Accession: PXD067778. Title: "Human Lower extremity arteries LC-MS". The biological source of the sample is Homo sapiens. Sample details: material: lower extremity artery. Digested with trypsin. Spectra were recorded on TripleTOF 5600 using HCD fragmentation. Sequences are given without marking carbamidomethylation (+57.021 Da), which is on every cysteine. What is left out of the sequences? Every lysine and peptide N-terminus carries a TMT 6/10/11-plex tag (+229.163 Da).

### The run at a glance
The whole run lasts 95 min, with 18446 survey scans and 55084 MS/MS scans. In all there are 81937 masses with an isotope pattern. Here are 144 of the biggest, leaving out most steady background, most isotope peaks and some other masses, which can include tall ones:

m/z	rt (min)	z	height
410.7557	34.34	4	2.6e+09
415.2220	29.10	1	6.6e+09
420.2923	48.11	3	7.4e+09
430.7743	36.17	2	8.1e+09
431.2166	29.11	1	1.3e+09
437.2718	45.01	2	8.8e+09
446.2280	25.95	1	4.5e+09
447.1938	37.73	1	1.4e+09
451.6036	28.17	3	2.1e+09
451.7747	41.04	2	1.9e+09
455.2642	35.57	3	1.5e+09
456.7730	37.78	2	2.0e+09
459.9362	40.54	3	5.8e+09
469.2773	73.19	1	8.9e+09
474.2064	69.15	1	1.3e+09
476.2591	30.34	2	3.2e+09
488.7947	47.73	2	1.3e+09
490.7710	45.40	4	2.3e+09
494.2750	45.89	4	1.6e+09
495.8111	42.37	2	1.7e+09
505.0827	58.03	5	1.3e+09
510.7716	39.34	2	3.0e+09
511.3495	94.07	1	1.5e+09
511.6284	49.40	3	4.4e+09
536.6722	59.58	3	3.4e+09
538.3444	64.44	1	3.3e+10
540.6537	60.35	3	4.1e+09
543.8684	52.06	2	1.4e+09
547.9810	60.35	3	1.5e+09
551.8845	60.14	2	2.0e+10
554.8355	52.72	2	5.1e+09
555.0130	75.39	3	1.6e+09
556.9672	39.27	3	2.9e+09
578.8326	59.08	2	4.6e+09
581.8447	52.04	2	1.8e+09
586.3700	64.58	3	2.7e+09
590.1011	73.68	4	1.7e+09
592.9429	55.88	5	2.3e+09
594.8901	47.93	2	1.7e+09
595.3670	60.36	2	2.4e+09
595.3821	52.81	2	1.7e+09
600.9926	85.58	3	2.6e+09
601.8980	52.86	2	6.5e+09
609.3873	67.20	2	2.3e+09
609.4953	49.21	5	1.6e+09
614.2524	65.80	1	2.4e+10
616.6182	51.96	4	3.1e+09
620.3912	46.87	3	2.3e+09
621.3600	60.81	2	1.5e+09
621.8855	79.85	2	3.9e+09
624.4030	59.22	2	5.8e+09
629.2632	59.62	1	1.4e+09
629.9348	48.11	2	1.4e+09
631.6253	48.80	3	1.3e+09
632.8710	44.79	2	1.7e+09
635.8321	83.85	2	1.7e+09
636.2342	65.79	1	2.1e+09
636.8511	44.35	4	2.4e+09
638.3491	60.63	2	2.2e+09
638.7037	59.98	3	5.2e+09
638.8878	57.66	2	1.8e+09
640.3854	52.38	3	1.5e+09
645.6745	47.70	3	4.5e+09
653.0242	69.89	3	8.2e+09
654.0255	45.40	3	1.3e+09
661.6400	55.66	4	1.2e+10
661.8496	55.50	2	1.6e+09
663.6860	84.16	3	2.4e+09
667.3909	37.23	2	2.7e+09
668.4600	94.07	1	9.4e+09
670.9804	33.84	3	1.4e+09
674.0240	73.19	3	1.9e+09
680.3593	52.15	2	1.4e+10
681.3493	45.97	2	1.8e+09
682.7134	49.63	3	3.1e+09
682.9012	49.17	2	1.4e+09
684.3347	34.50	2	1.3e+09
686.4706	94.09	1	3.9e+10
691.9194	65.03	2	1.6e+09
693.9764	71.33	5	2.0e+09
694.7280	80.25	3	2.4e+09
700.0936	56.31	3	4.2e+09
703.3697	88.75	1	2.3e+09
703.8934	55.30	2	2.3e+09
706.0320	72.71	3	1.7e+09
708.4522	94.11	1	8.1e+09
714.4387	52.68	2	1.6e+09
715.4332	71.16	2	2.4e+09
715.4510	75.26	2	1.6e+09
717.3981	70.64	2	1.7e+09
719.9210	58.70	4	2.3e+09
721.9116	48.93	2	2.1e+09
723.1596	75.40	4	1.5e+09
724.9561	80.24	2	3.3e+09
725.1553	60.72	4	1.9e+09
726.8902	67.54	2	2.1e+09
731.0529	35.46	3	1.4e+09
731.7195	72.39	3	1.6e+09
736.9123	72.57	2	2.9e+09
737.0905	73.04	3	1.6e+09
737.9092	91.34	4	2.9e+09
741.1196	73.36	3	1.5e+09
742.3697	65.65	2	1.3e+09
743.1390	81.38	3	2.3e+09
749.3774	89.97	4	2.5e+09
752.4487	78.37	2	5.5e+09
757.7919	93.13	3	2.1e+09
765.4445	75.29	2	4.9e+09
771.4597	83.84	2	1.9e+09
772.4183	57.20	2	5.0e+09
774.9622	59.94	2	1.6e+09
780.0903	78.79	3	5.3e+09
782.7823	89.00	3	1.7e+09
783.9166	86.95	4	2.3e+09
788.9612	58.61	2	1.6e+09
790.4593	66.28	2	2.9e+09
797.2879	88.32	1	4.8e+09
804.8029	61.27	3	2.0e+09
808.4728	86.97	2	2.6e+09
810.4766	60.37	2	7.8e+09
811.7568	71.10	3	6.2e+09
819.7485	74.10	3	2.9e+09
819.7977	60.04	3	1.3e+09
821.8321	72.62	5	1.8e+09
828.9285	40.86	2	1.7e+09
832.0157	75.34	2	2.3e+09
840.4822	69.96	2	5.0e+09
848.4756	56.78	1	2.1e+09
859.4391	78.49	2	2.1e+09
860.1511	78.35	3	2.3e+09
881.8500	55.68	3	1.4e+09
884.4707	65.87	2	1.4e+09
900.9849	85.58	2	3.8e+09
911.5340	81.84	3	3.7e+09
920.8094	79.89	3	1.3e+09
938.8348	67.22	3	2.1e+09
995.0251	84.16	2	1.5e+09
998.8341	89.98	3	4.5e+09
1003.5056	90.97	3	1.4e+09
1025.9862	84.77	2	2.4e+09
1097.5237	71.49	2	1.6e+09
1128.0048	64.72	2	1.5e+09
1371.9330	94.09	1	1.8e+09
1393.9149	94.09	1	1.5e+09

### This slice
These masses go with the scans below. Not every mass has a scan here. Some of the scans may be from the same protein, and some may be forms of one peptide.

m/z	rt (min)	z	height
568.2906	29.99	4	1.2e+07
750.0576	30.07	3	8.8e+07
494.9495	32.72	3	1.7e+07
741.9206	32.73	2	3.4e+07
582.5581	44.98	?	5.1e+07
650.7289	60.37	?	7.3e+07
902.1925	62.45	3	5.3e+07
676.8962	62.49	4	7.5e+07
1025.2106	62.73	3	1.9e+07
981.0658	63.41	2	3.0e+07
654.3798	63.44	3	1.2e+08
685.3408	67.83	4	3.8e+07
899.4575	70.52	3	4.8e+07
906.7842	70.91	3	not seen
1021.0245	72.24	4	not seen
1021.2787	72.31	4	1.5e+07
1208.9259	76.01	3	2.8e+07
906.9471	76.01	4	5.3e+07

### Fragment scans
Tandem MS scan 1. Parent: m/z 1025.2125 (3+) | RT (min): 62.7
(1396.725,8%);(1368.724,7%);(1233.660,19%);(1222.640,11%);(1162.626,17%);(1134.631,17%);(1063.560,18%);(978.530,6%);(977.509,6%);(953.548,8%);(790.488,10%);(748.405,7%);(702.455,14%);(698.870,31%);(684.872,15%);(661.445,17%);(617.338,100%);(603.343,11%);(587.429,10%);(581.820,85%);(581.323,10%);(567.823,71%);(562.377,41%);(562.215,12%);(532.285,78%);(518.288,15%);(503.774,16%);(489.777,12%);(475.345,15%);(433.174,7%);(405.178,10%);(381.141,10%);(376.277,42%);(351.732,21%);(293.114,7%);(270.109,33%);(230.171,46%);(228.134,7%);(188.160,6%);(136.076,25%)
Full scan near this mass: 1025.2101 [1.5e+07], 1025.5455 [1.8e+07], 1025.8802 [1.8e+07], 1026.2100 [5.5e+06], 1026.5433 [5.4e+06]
Interpretation: KDGSCGVAYVVQEPGDYEVSVK
Reliability: 0.99
Assignments:
(1396.725,8%) = b9;(1368.724,7%) = ?;(1233.660,19%) = b8;(1222.640,11%) = ?;(1162.626,17%) = b7;(1134.631,17%) = a7;(1063.560,18%) = b6;(978.530,6%) = ?;(977.509,6%) = ?;(953.548,8%) = y6;(790.488,10%) = y5;(748.405,7%) = b10²⁺;(702.455,14%) = b2;(698.870,31%) = b9²⁺;(684.872,15%) = ?;(661.445,17%) = y4;(617.338,100%) = b8²⁺;(603.343,11%) = ?;(587.429,10%) = b1;(581.820,85%) = b7²⁺;(581.323,10%) = ?;(567.823,71%) = ?;(562.377,41%) = y3;(562.215,12%) = internal PGDYE;(532.285,78%) = b6²⁺;(518.288,15%) = ?;(503.774,16%) = b5²⁺;(489.777,12%) = ?;(475.345,15%) = y2;(433.174,7%) = internal PGDY;(405.178,10%) = ?;(381.141,10%) = ?;(376.277,42%) = y1;(351.732,21%) = b2²⁺;(293.114,7%) = internal YE;(270.109,33%) = internal PGD;(230.171,46%) = tag ion;(228.134,7%) = internal VQ;(188.160,6%) = ?;(136.076,25%) = immonium Y

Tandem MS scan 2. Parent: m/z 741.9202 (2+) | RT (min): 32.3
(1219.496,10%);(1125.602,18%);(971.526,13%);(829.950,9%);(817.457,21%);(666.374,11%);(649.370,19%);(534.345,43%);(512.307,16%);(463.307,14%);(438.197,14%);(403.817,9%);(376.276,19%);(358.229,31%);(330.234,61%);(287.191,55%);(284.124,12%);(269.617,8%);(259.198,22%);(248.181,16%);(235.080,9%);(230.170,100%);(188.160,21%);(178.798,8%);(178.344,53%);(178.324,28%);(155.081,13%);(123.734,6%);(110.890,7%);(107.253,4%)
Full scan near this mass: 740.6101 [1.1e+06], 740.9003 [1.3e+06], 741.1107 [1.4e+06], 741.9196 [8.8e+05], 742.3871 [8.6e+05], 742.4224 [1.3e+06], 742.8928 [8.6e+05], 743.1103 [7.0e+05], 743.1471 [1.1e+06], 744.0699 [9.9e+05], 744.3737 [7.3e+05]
Interpretation: GAPGPGPADASK
Reliability: 0.99
Assignments:
(1219.496,10%) = ?;(1125.602,18%) = y10;(971.526,13%) = y8;(829.950,9%) = ?;(817.457,21%) = y6;(666.374,11%) = b6;(649.370,19%) = y4;(534.345,43%) = y3;(512.307,16%) = b4;(463.307,14%) = y2;(438.197,14%) = internal PGPAD;(403.817,9%) = ?;(376.276,19%) = y1;(358.229,31%) = b2;(330.234,61%) = a2;(287.191,55%) = b1;(284.124,12%) = internal PAD;(269.617,8%) = ?;(259.198,22%) = a1;(248.181,16%) = ?;(235.080,9%) = ?;(230.170,100%) = tag ion;(188.160,21%) = ?;(178.798,8%) = ?;(178.344,53%) = ?;(178.324,28%) = ?;(155.081,13%) = internal PG;(123.734,6%) = ?;(110.890,7%) = ?;(107.253,4%) = ?

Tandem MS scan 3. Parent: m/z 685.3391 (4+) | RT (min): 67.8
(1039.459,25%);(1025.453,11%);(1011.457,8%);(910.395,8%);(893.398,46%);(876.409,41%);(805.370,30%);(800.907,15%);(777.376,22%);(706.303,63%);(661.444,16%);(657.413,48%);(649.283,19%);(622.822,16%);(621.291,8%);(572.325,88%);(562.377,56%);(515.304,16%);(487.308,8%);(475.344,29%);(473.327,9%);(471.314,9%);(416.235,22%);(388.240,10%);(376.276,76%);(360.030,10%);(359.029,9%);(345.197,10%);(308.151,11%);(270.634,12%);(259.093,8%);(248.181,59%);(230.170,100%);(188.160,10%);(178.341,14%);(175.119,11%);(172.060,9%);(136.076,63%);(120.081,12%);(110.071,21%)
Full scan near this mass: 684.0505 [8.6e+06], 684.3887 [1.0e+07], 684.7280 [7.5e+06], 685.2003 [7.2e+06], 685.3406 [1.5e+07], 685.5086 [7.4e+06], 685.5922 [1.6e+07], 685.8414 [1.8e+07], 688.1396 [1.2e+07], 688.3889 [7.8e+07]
Compared with scan 1, the neutral mass is about 335.29 Da lighter. Shared peaks include scan 1's y1, y2, y3 and y4.
Interpretation: DGSCGVAYVVQEPGDYEVSVK, carrying a sodium ion in place of a proton (+21.982 Da) at an undetermined site
Reliability: 0.90
Assignments:
(1039.459,25%) = ?;(1025.453,11%) = ?;(1011.457,8%) = ?;(910.395,8%) = ?;(893.398,46%) = ?;(876.409,41%) = b7;(805.370,30%) = b6;(800.907,15%) = y12²⁺;(777.376,22%) = a6;(706.303,63%) = b5;(661.444,16%) = y4;(657.413,48%) = ?;(649.283,19%) = b4;(622.822,16%) = y9²⁺;(621.291,8%) = a4;(572.325,88%) = ?;(562.377,56%) = y3;(515.304,16%) = ?;(487.308,8%) = ?;(475.344,29%) = y2;(473.327,9%) = ?;(471.314,9%) = ?;(416.235,22%) = ?;(388.240,10%) = ?;(376.276,76%) = y1;(360.030,10%) = ?;(359.029,9%) = ?;(345.197,10%) = b1;(308.151,11%) = ?;(270.634,12%) = ?;(259.093,8%) = ?;(248.181,59%) = ?;(230.170,100%) = tag ion;(188.160,10%) = ?;(178.341,14%) = ?;(175.119,11%) = ?;(172.060,9%) = ?;(136.076,63%) = immonium Y;(120.081,12%) = ?;(110.071,21%) = ?

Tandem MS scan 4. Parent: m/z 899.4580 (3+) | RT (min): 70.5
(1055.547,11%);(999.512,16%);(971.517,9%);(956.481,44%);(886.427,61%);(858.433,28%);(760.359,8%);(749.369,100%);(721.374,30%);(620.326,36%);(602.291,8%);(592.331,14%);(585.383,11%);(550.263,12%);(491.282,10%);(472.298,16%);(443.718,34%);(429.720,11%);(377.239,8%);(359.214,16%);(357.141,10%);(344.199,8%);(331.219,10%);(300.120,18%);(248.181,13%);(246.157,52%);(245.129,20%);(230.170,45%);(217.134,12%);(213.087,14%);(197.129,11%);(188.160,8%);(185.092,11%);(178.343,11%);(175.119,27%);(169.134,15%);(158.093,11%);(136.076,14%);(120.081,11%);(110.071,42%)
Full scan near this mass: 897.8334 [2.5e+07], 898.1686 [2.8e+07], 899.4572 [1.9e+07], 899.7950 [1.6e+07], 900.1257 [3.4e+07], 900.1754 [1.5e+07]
Interpretation: FNEEHIPDSPFVVPVASPSGDAR
Reliability: 0.99
Assignments:
(1055.547,11%) = y11;(999.512,16%) = b6;(971.517,9%) = a6;(956.481,44%) = y10;(886.427,61%) = b5;(858.433,28%) = a5;(760.359,8%) = y8;(749.369,100%) = b4;(721.374,30%) = a4;(620.326,36%) = b3;(602.291,8%) = y6;(592.331,14%) = a3;(585.383,11%) = ?;(550.263,12%) = ?;(491.282,10%) = b2;(472.298,16%) = ?;(443.718,34%) = b5²⁺;(429.720,11%) = ?;(377.239,8%) = b1;(359.214,16%) = ?;(357.141,10%) = internal PSGD;(344.199,8%) = internal PFV;(331.219,10%) = ?;(300.120,18%) = internal PDS;(248.181,13%) = ?;(246.157,52%) = y2;(245.129,20%) = internal PF;(230.170,45%) = tag ion;(217.134,12%) = internal PF-CO;(213.087,14%) = internal PD;(197.129,11%) = internal VP;(188.160,8%) = ?;(185.092,11%) = internal SP;(178.343,11%) = ?;(175.119,27%) = y1;(169.134,15%) = internal VP-CO;(158.093,11%) = y1-NH3;(136.076,14%) = ?;(120.081,11%) = immonium F;(110.071,42%) = immonium H

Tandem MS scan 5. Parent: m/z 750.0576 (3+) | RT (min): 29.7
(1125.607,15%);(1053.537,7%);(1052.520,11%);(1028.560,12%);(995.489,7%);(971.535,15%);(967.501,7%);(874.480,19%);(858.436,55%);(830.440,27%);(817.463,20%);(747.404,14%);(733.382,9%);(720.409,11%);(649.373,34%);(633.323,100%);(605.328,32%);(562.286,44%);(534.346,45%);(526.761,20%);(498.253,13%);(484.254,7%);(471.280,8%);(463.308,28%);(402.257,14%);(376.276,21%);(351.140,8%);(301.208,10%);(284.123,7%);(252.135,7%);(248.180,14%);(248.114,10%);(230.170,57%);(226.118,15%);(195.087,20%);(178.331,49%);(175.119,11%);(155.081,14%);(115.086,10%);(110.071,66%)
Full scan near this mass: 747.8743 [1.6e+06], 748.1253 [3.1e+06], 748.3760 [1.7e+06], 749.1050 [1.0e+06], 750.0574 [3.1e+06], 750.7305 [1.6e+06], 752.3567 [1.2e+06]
Against scan 2, the neutral mass is about 765.33 Da heavier. Shared peaks include scan 2's y1, y2, y3, y4, y6, y8 and y10. Moved by the same mass: scan 2's b1 to 1052.520 (b8 here).
Interpretation: ATCAPQHGAPGPGPADASK
Reliability: 0.99
Assignments:
(1125.607,15%) = y10;(1053.537,7%) = ?;(1052.520,11%) = b8;(1028.560,12%) = y9;(995.489,7%) = b7;(971.535,15%) = y8;(967.501,7%) = a7;(874.480,19%) = y7;(858.436,55%) = b6;(830.440,27%) = a6;(817.463,20%) = y6;(747.404,14%) = ?;(733.382,9%) = ?;(720.409,11%) = y5;(649.373,34%) = y4;(633.323,100%) = b4;(605.328,32%) = a4;(562.286,44%) = b3;(534.346,45%) = y3;(526.761,20%) = b8²⁺;(498.253,13%) = b7²⁺;(484.254,7%) = ?;(471.280,8%) = ?;(463.308,28%) = y2;(402.257,14%) = b2;(376.276,21%) = y1;(351.140,8%) = ?;(301.208,10%) = b1;(284.123,7%) = internal PAD;(252.135,7%) = internal PGP;(248.180,14%) = ?;(248.114,10%) = ?;(230.170,57%) = tag ion;(226.118,15%) = internal PQ;(195.087,20%) = internal HG;(178.331,49%) = ?;(175.119,11%) = ?;(155.081,14%) = internal PG;(115.086,10%) = ?;(110.071,66%) = immonium H

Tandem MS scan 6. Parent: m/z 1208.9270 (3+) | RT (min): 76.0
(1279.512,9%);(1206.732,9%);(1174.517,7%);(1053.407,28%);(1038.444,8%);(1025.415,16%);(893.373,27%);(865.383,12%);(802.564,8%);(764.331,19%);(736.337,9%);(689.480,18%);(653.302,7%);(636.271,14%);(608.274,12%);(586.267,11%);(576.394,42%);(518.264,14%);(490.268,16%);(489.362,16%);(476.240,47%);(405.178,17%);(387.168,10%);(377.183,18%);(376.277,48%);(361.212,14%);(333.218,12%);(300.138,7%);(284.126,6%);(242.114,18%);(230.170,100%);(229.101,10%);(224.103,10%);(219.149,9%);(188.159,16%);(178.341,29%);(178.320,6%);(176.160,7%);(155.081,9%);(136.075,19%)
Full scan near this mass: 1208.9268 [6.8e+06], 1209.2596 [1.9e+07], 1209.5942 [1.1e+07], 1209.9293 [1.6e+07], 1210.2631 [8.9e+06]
Interpretation: MDCQECPEGYRVTYTPMAPGSYLISIK
Reliability: 0.99
Assignments:
(1279.512,9%) = b8;(1206.732,9%) = y9;(1174.517,7%) = b17²⁺;(1053.407,28%) = b6;(1038.444,8%) = ?;(1025.415,16%) = a6;(893.373,27%) = b5;(865.383,12%) = a5;(802.564,8%) = y5;(764.331,19%) = b4;(736.337,9%) = a4;(689.480,18%) = y4;(653.302,7%) = ?;(636.271,14%) = b3;(608.274,12%) = a3;(586.267,11%) = ?;(576.394,42%) = y3;(518.264,14%) = internal PGSYL;(490.268,16%) = ?;(489.362,16%) = y2;(476.240,47%) = b2;(405.178,17%) = internal PGSY;(387.168,10%) = ?;(377.183,18%) = ?;(376.277,48%) = y1;(361.212,14%) = b1;(333.218,12%) = a1;(300.138,7%) = internal PMA;(284.126,6%) = internal PEG;(242.114,18%) = internal PGS;(230.170,100%) = tag ion;(229.101,10%) = internal PM;(224.103,10%) = internal PGS-H2O;(219.149,9%) = ?;(188.159,16%) = ?;(178.341,29%) = ?;(178.320,6%) = ?;(176.160,7%) = ?;(155.081,9%) = internal PG;(136.075,19%) = immonium Y

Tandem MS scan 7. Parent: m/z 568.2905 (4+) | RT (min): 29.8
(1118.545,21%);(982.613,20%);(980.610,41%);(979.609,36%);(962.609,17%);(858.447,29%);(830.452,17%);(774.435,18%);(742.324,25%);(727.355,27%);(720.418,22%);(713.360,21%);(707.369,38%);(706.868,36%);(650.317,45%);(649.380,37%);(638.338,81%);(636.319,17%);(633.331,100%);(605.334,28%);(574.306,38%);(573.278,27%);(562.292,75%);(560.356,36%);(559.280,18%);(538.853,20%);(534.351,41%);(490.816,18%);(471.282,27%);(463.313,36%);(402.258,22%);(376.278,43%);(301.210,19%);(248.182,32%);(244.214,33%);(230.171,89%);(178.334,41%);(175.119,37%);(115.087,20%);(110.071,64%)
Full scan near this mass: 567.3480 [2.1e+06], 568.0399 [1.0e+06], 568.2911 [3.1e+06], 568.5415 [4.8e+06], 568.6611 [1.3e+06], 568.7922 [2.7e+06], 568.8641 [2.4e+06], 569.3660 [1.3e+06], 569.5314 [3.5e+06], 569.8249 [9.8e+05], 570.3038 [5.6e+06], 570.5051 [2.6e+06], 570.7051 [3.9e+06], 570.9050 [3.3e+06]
Interpretation: unknown

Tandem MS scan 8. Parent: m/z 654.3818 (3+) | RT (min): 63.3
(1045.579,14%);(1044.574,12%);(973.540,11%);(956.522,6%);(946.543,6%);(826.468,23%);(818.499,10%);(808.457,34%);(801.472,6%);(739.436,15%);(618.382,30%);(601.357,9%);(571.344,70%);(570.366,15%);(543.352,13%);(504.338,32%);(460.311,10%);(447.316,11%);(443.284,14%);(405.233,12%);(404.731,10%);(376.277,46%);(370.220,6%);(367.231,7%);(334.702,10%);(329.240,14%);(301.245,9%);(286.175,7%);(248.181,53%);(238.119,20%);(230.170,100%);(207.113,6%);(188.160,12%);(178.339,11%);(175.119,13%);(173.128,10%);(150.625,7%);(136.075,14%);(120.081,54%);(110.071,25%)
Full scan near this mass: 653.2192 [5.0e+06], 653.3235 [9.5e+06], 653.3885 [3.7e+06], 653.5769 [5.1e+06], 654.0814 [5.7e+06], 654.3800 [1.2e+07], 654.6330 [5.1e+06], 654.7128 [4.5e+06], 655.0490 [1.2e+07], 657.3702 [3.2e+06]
Interpretation: VNQPASFAVSLNGAK
Reliability: 0.99
Assignments:
(1045.579,14%) = b8 iso1;(1044.574,12%) = b8;(973.540,11%) = b7;(956.522,6%) = ?;(946.543,6%) = ?;(826.468,23%) = b6;(818.499,10%) = y6;(808.457,34%) = b6-H2O;(801.472,6%) = y6-NH3;(739.436,15%) = b5;(618.382,30%) = y4;(601.357,9%) = y4-NH3;(571.344,70%) = b3;(570.366,15%) = ?;(543.352,13%) = a3;(504.338,32%) = y3;(460.311,10%) = ?;(447.316,11%) = y2;(443.284,14%) = b2;(405.233,12%) = ?;(404.731,10%) = ?;(376.277,46%) = y1;(370.220,6%) = ?;(367.231,7%) = ?;(334.702,10%) = ?;(329.240,14%) = b1;(301.245,9%) = a1;(286.175,7%) = ?;(248.181,53%) = ?;(238.119,20%) = ?;(230.170,100%) = tag ion;(207.113,6%) = ?;(188.160,12%) = ?;(178.339,11%) = ?;(175.119,13%) = ?;(173.128,10%) = ?;(150.625,7%) = ?;(136.075,14%) = ?;(120.081,54%) = immonium F;(110.071,25%) = ?

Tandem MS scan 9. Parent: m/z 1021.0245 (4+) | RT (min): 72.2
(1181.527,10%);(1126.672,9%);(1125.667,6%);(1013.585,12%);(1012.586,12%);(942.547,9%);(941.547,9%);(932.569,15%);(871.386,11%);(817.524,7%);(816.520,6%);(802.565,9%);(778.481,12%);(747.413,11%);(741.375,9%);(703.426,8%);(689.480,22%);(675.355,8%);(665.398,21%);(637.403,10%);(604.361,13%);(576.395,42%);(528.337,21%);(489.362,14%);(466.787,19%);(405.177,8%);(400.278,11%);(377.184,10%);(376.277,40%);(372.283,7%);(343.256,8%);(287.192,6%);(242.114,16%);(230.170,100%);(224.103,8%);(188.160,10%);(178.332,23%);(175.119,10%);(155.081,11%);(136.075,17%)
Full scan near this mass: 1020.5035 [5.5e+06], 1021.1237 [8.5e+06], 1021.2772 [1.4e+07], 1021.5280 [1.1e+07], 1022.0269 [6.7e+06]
Relative to scan 6, the neutral mass is about 456.31 Da heavier. Shared peaks include that scan's y1, y2, y3, y4 and y5. Shifted by that mass: that scan's b2 to 932.569 (b4 here).
Interpretation: VKMDCQECPEGYRVTYTPMAPGSYLISIK
Reliability: 0.90
Assignments:
(1181.527,10%) = ?;(1126.672,9%) = ?;(1125.667,6%) = ?;(1013.585,12%) = ?;(1012.586,12%) = ?;(942.547,9%) = ?;(941.547,9%) = ?;(932.569,15%) = b4;(871.386,11%) = ?;(817.524,7%) = ?;(816.520,6%) = ?;(802.565,9%) = y5;(778.481,12%) = ?;(747.413,11%) = ?;(741.375,9%) = ?;(703.426,8%) = ?;(689.480,22%) = y4;(675.355,8%) = b7²⁺;(665.398,21%) = ?;(637.403,10%) = ?;(604.361,13%) = ?;(576.395,42%) = y3;(528.337,21%) = ?;(489.362,14%) = y2;(466.787,19%) = b4²⁺;(405.177,8%) = internal PGSY;(400.278,11%) = ?;(377.184,10%) = ?;(376.277,40%) = y1;(372.283,7%) = ?;(343.256,8%) = ?;(287.192,6%) = ?;(242.114,16%) = internal PGS;(230.170,100%) = tag ion;(224.103,8%) = internal PGS-H2O;(188.160,10%) = ?;(178.332,23%) = ?;(175.119,10%) = ?;(155.081,11%) = ?;(136.075,17%) = immonium Y

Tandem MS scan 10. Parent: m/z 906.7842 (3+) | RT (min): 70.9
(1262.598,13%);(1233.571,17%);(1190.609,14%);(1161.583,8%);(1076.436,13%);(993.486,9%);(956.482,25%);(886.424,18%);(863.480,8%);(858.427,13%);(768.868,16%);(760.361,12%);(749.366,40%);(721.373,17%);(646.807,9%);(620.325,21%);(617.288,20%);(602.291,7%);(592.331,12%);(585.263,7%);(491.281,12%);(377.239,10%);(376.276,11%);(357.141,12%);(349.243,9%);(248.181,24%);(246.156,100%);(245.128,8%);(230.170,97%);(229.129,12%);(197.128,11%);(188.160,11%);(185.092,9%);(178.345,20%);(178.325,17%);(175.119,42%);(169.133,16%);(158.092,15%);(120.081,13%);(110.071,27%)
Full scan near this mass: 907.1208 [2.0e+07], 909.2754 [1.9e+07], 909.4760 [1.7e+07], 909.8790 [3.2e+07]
Compared with scan 4, this peptide measures about 21.98 Da heavier. The peaks in common include scan 4's b3, b4, b5, y1, y2, y6, y8 and y10.
Interpretation: FNEEHIPDSPFVVPVASPSGDAR with a sodium ion in place of a proton (+21.982 Da) (unlocalised)
Reliability: 0.90
Assignments:
(1262.598,13%) = ?;(1233.571,17%) = b8;(1190.609,14%) = ?;(1161.583,8%) = ?;(1076.436,13%) = ?;(993.486,9%) = ?;(956.482,25%) = y10;(886.424,18%) = b5;(863.480,8%) = ?;(858.427,13%) = a5;(768.868,16%) = ?;(760.361,12%) = y8;(749.366,40%) = b4;(721.373,17%) = a4;(646.807,9%) = ?;(620.325,21%) = b3;(617.288,20%) = b8²⁺;(602.291,7%) = y6;(592.331,12%) = a3;(585.263,7%) = y6-NH3;(491.281,12%) = b2;(377.239,10%) = b1;(376.276,11%) = ?;(357.141,12%) = internal PSGD;(349.243,9%) = a1;(248.181,24%) = ?;(246.156,100%) = y2;(245.128,8%) = internal PF;(230.170,97%) = tag ion;(229.129,12%) = y2-NH3;(197.128,11%) = internal VP;(188.160,11%) = ?;(185.092,9%) = internal SP;(178.345,20%) = ?;(178.325,17%) = ?;(175.119,42%) = y1;(169.133,16%) = internal VP-CO;(158.092,15%) = y1-NH3;(120.081,13%) = immonium F;(110.071,27%) = immonium H

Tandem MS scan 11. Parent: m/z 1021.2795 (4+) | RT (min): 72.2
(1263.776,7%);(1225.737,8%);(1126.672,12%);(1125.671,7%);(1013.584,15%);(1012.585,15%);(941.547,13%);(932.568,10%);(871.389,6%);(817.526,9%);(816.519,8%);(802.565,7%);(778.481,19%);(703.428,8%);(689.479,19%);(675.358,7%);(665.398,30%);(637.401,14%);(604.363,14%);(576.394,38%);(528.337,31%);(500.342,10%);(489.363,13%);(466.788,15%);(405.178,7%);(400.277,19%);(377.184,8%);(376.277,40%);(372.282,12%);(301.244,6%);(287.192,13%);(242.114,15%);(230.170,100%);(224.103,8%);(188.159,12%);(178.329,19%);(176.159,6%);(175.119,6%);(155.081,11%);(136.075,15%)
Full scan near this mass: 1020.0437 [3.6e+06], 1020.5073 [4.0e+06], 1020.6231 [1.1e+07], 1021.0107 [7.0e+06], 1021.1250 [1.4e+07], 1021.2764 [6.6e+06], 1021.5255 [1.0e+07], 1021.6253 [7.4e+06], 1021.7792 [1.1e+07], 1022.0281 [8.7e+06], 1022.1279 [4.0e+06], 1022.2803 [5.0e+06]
Interpretation: VKMDCQECPEGYRVTYTPMAPGSYLISIK isolated at M+1
Reliability: 0.90
Assignments:
(1263.776,7%) = ?;(1225.737,8%) = ?;(1126.672,12%) = ?;(1125.671,7%) = ?;(1013.584,15%) = ?;(1012.585,15%) = ?;(941.547,13%) = ?;(932.568,10%) = b4;(871.389,6%) = ?;(817.526,9%) = ?;(816.519,8%) = ?;(802.565,7%) = y5;(778.481,19%) = ?;(703.428,8%) = ?;(689.479,19%) = y4;(675.358,7%) = b7²⁺;(665.398,30%) = ?;(637.401,14%) = ?;(604.363,14%) = ?;(576.394,38%) = y3;(528.337,31%) = ?;(500.342,10%) = ?;(489.363,13%) = y2;(466.788,15%) = b4²⁺;(405.178,7%) = internal PGSY;(400.277,19%) = ?;(377.184,8%) = ?;(376.277,40%) = y1;(372.282,12%) = ?;(301.244,6%) = a1;(287.192,13%) = ?;(242.114,15%) = internal PGS;(230.170,100%) = tag ion;(224.103,8%) = internal PGS-H2O;(188.159,12%) = ?;(178.329,19%) = ?;(176.159,6%) = ?;(175.119,6%) = ?;(155.081,11%) = ?;(136.075,15%) = immonium Y

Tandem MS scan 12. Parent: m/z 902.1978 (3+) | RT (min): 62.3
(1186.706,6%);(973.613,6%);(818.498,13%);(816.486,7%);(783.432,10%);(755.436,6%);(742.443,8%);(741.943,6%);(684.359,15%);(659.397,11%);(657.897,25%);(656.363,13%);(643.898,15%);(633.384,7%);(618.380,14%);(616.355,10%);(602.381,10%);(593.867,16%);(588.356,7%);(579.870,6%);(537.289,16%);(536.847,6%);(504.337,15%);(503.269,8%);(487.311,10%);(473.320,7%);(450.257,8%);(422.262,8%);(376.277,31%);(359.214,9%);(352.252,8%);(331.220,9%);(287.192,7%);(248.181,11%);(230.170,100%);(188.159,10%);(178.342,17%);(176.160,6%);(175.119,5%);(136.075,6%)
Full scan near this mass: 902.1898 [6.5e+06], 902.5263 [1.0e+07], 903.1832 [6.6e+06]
Relative to scan 8, this peptide measures about 743.45 Da heavier. The peaks in common include that scan's y1, y3, y4 and y6.
Interpretation: ESGLKVNQPASFAVSLNGAK
Reliability: 0.90
Assignments:
(1186.706,6%) = ?;(973.613,6%) = b5;(818.498,13%) = y6;(816.486,7%) = ?;(783.432,10%) = ?;(755.436,6%) = ?;(742.443,8%) = b10²⁺ iso1;(741.943,6%) = b10²⁺;(684.359,15%) = ?;(659.397,11%) = ?;(657.897,25%) = b8²⁺;(656.363,13%) = ?;(643.898,15%) = ?;(633.384,7%) = ?;(618.380,14%) = y4;(616.355,10%) = b4;(602.381,10%) = ?;(593.867,16%) = b7²⁺;(588.356,7%) = a4;(579.870,6%) = ?;(537.289,16%) = ?;(536.847,6%) = b6²⁺;(504.337,15%) = y3;(503.269,8%) = b3;(487.311,10%) = b5²⁺;(473.320,7%) = ?;(450.257,8%) = ?;(422.262,8%) = ?;(376.277,31%) = y1;(359.214,9%) = b1;(352.252,8%) = ?;(331.220,9%) = a1;(287.192,7%) = ?;(248.181,11%) = ?;(230.170,100%) = tag ion;(188.159,10%) = ?;(178.342,17%) = ?;(176.160,6%) = ?;(175.119,5%) = ?;(136.075,6%) = ?

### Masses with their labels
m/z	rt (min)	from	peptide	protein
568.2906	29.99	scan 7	not assigned	-
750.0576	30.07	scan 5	ATCAPQHGAPGPGPADASK	FLNA
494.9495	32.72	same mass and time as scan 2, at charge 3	GAPGPGPADASK	FLNA
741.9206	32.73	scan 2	GAPGPGPADASK	FLNA
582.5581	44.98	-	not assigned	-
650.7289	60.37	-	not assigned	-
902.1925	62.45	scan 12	ESGLKVNQPASFAVSLNGAK	FLNA
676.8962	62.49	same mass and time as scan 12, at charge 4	ESGLKVNQPASFAVSLNGAK	FLNA
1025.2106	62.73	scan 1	KDGSCGVAYVVQEPGDYEVSVK	FLNA
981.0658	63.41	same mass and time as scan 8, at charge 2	VNQPASFAVSLNGAK	FLNA
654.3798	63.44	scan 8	VNQPASFAVSLNGAK	FLNA
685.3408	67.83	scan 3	DGSCGVAYVVQEPGDYEVSVK and a sodium ion in place of a proton (+21.982 Da), position not fixed by the fragments	FLNA
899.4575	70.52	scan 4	FNEEHIPDSPFVVPVASPSGDAR	FLNA
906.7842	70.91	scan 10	FNEEHIPDSPFVVPVASPSGDAR with a sodium ion in place of a proton (+21.982 Da); the site is not settled	FLNA
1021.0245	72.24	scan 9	VKMDCQECPEGYRVTYTPMAPGSYLISIK	FLNA
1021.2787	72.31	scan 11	VKMDCQECPEGYRVTYTPMAPGSYLISIK isolated at M+1	FLNA
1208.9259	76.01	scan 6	MDCQECPEGYRVTYTPMAPGSYLISIK	FLNA
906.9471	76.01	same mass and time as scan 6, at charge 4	MDCQECPEGYRVTYTPMAPGSYLISIK	FLNA

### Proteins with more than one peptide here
- Scans 1, 2, 3, 4, 5, 6, 8, 9, 10, 11 and 12: 9 peptides of Filamin-A (FLNA, P21333). These scans cover residues 2289-2333, 2342-2361, 2472-2500 and 2541-2559 of its 2647 residues.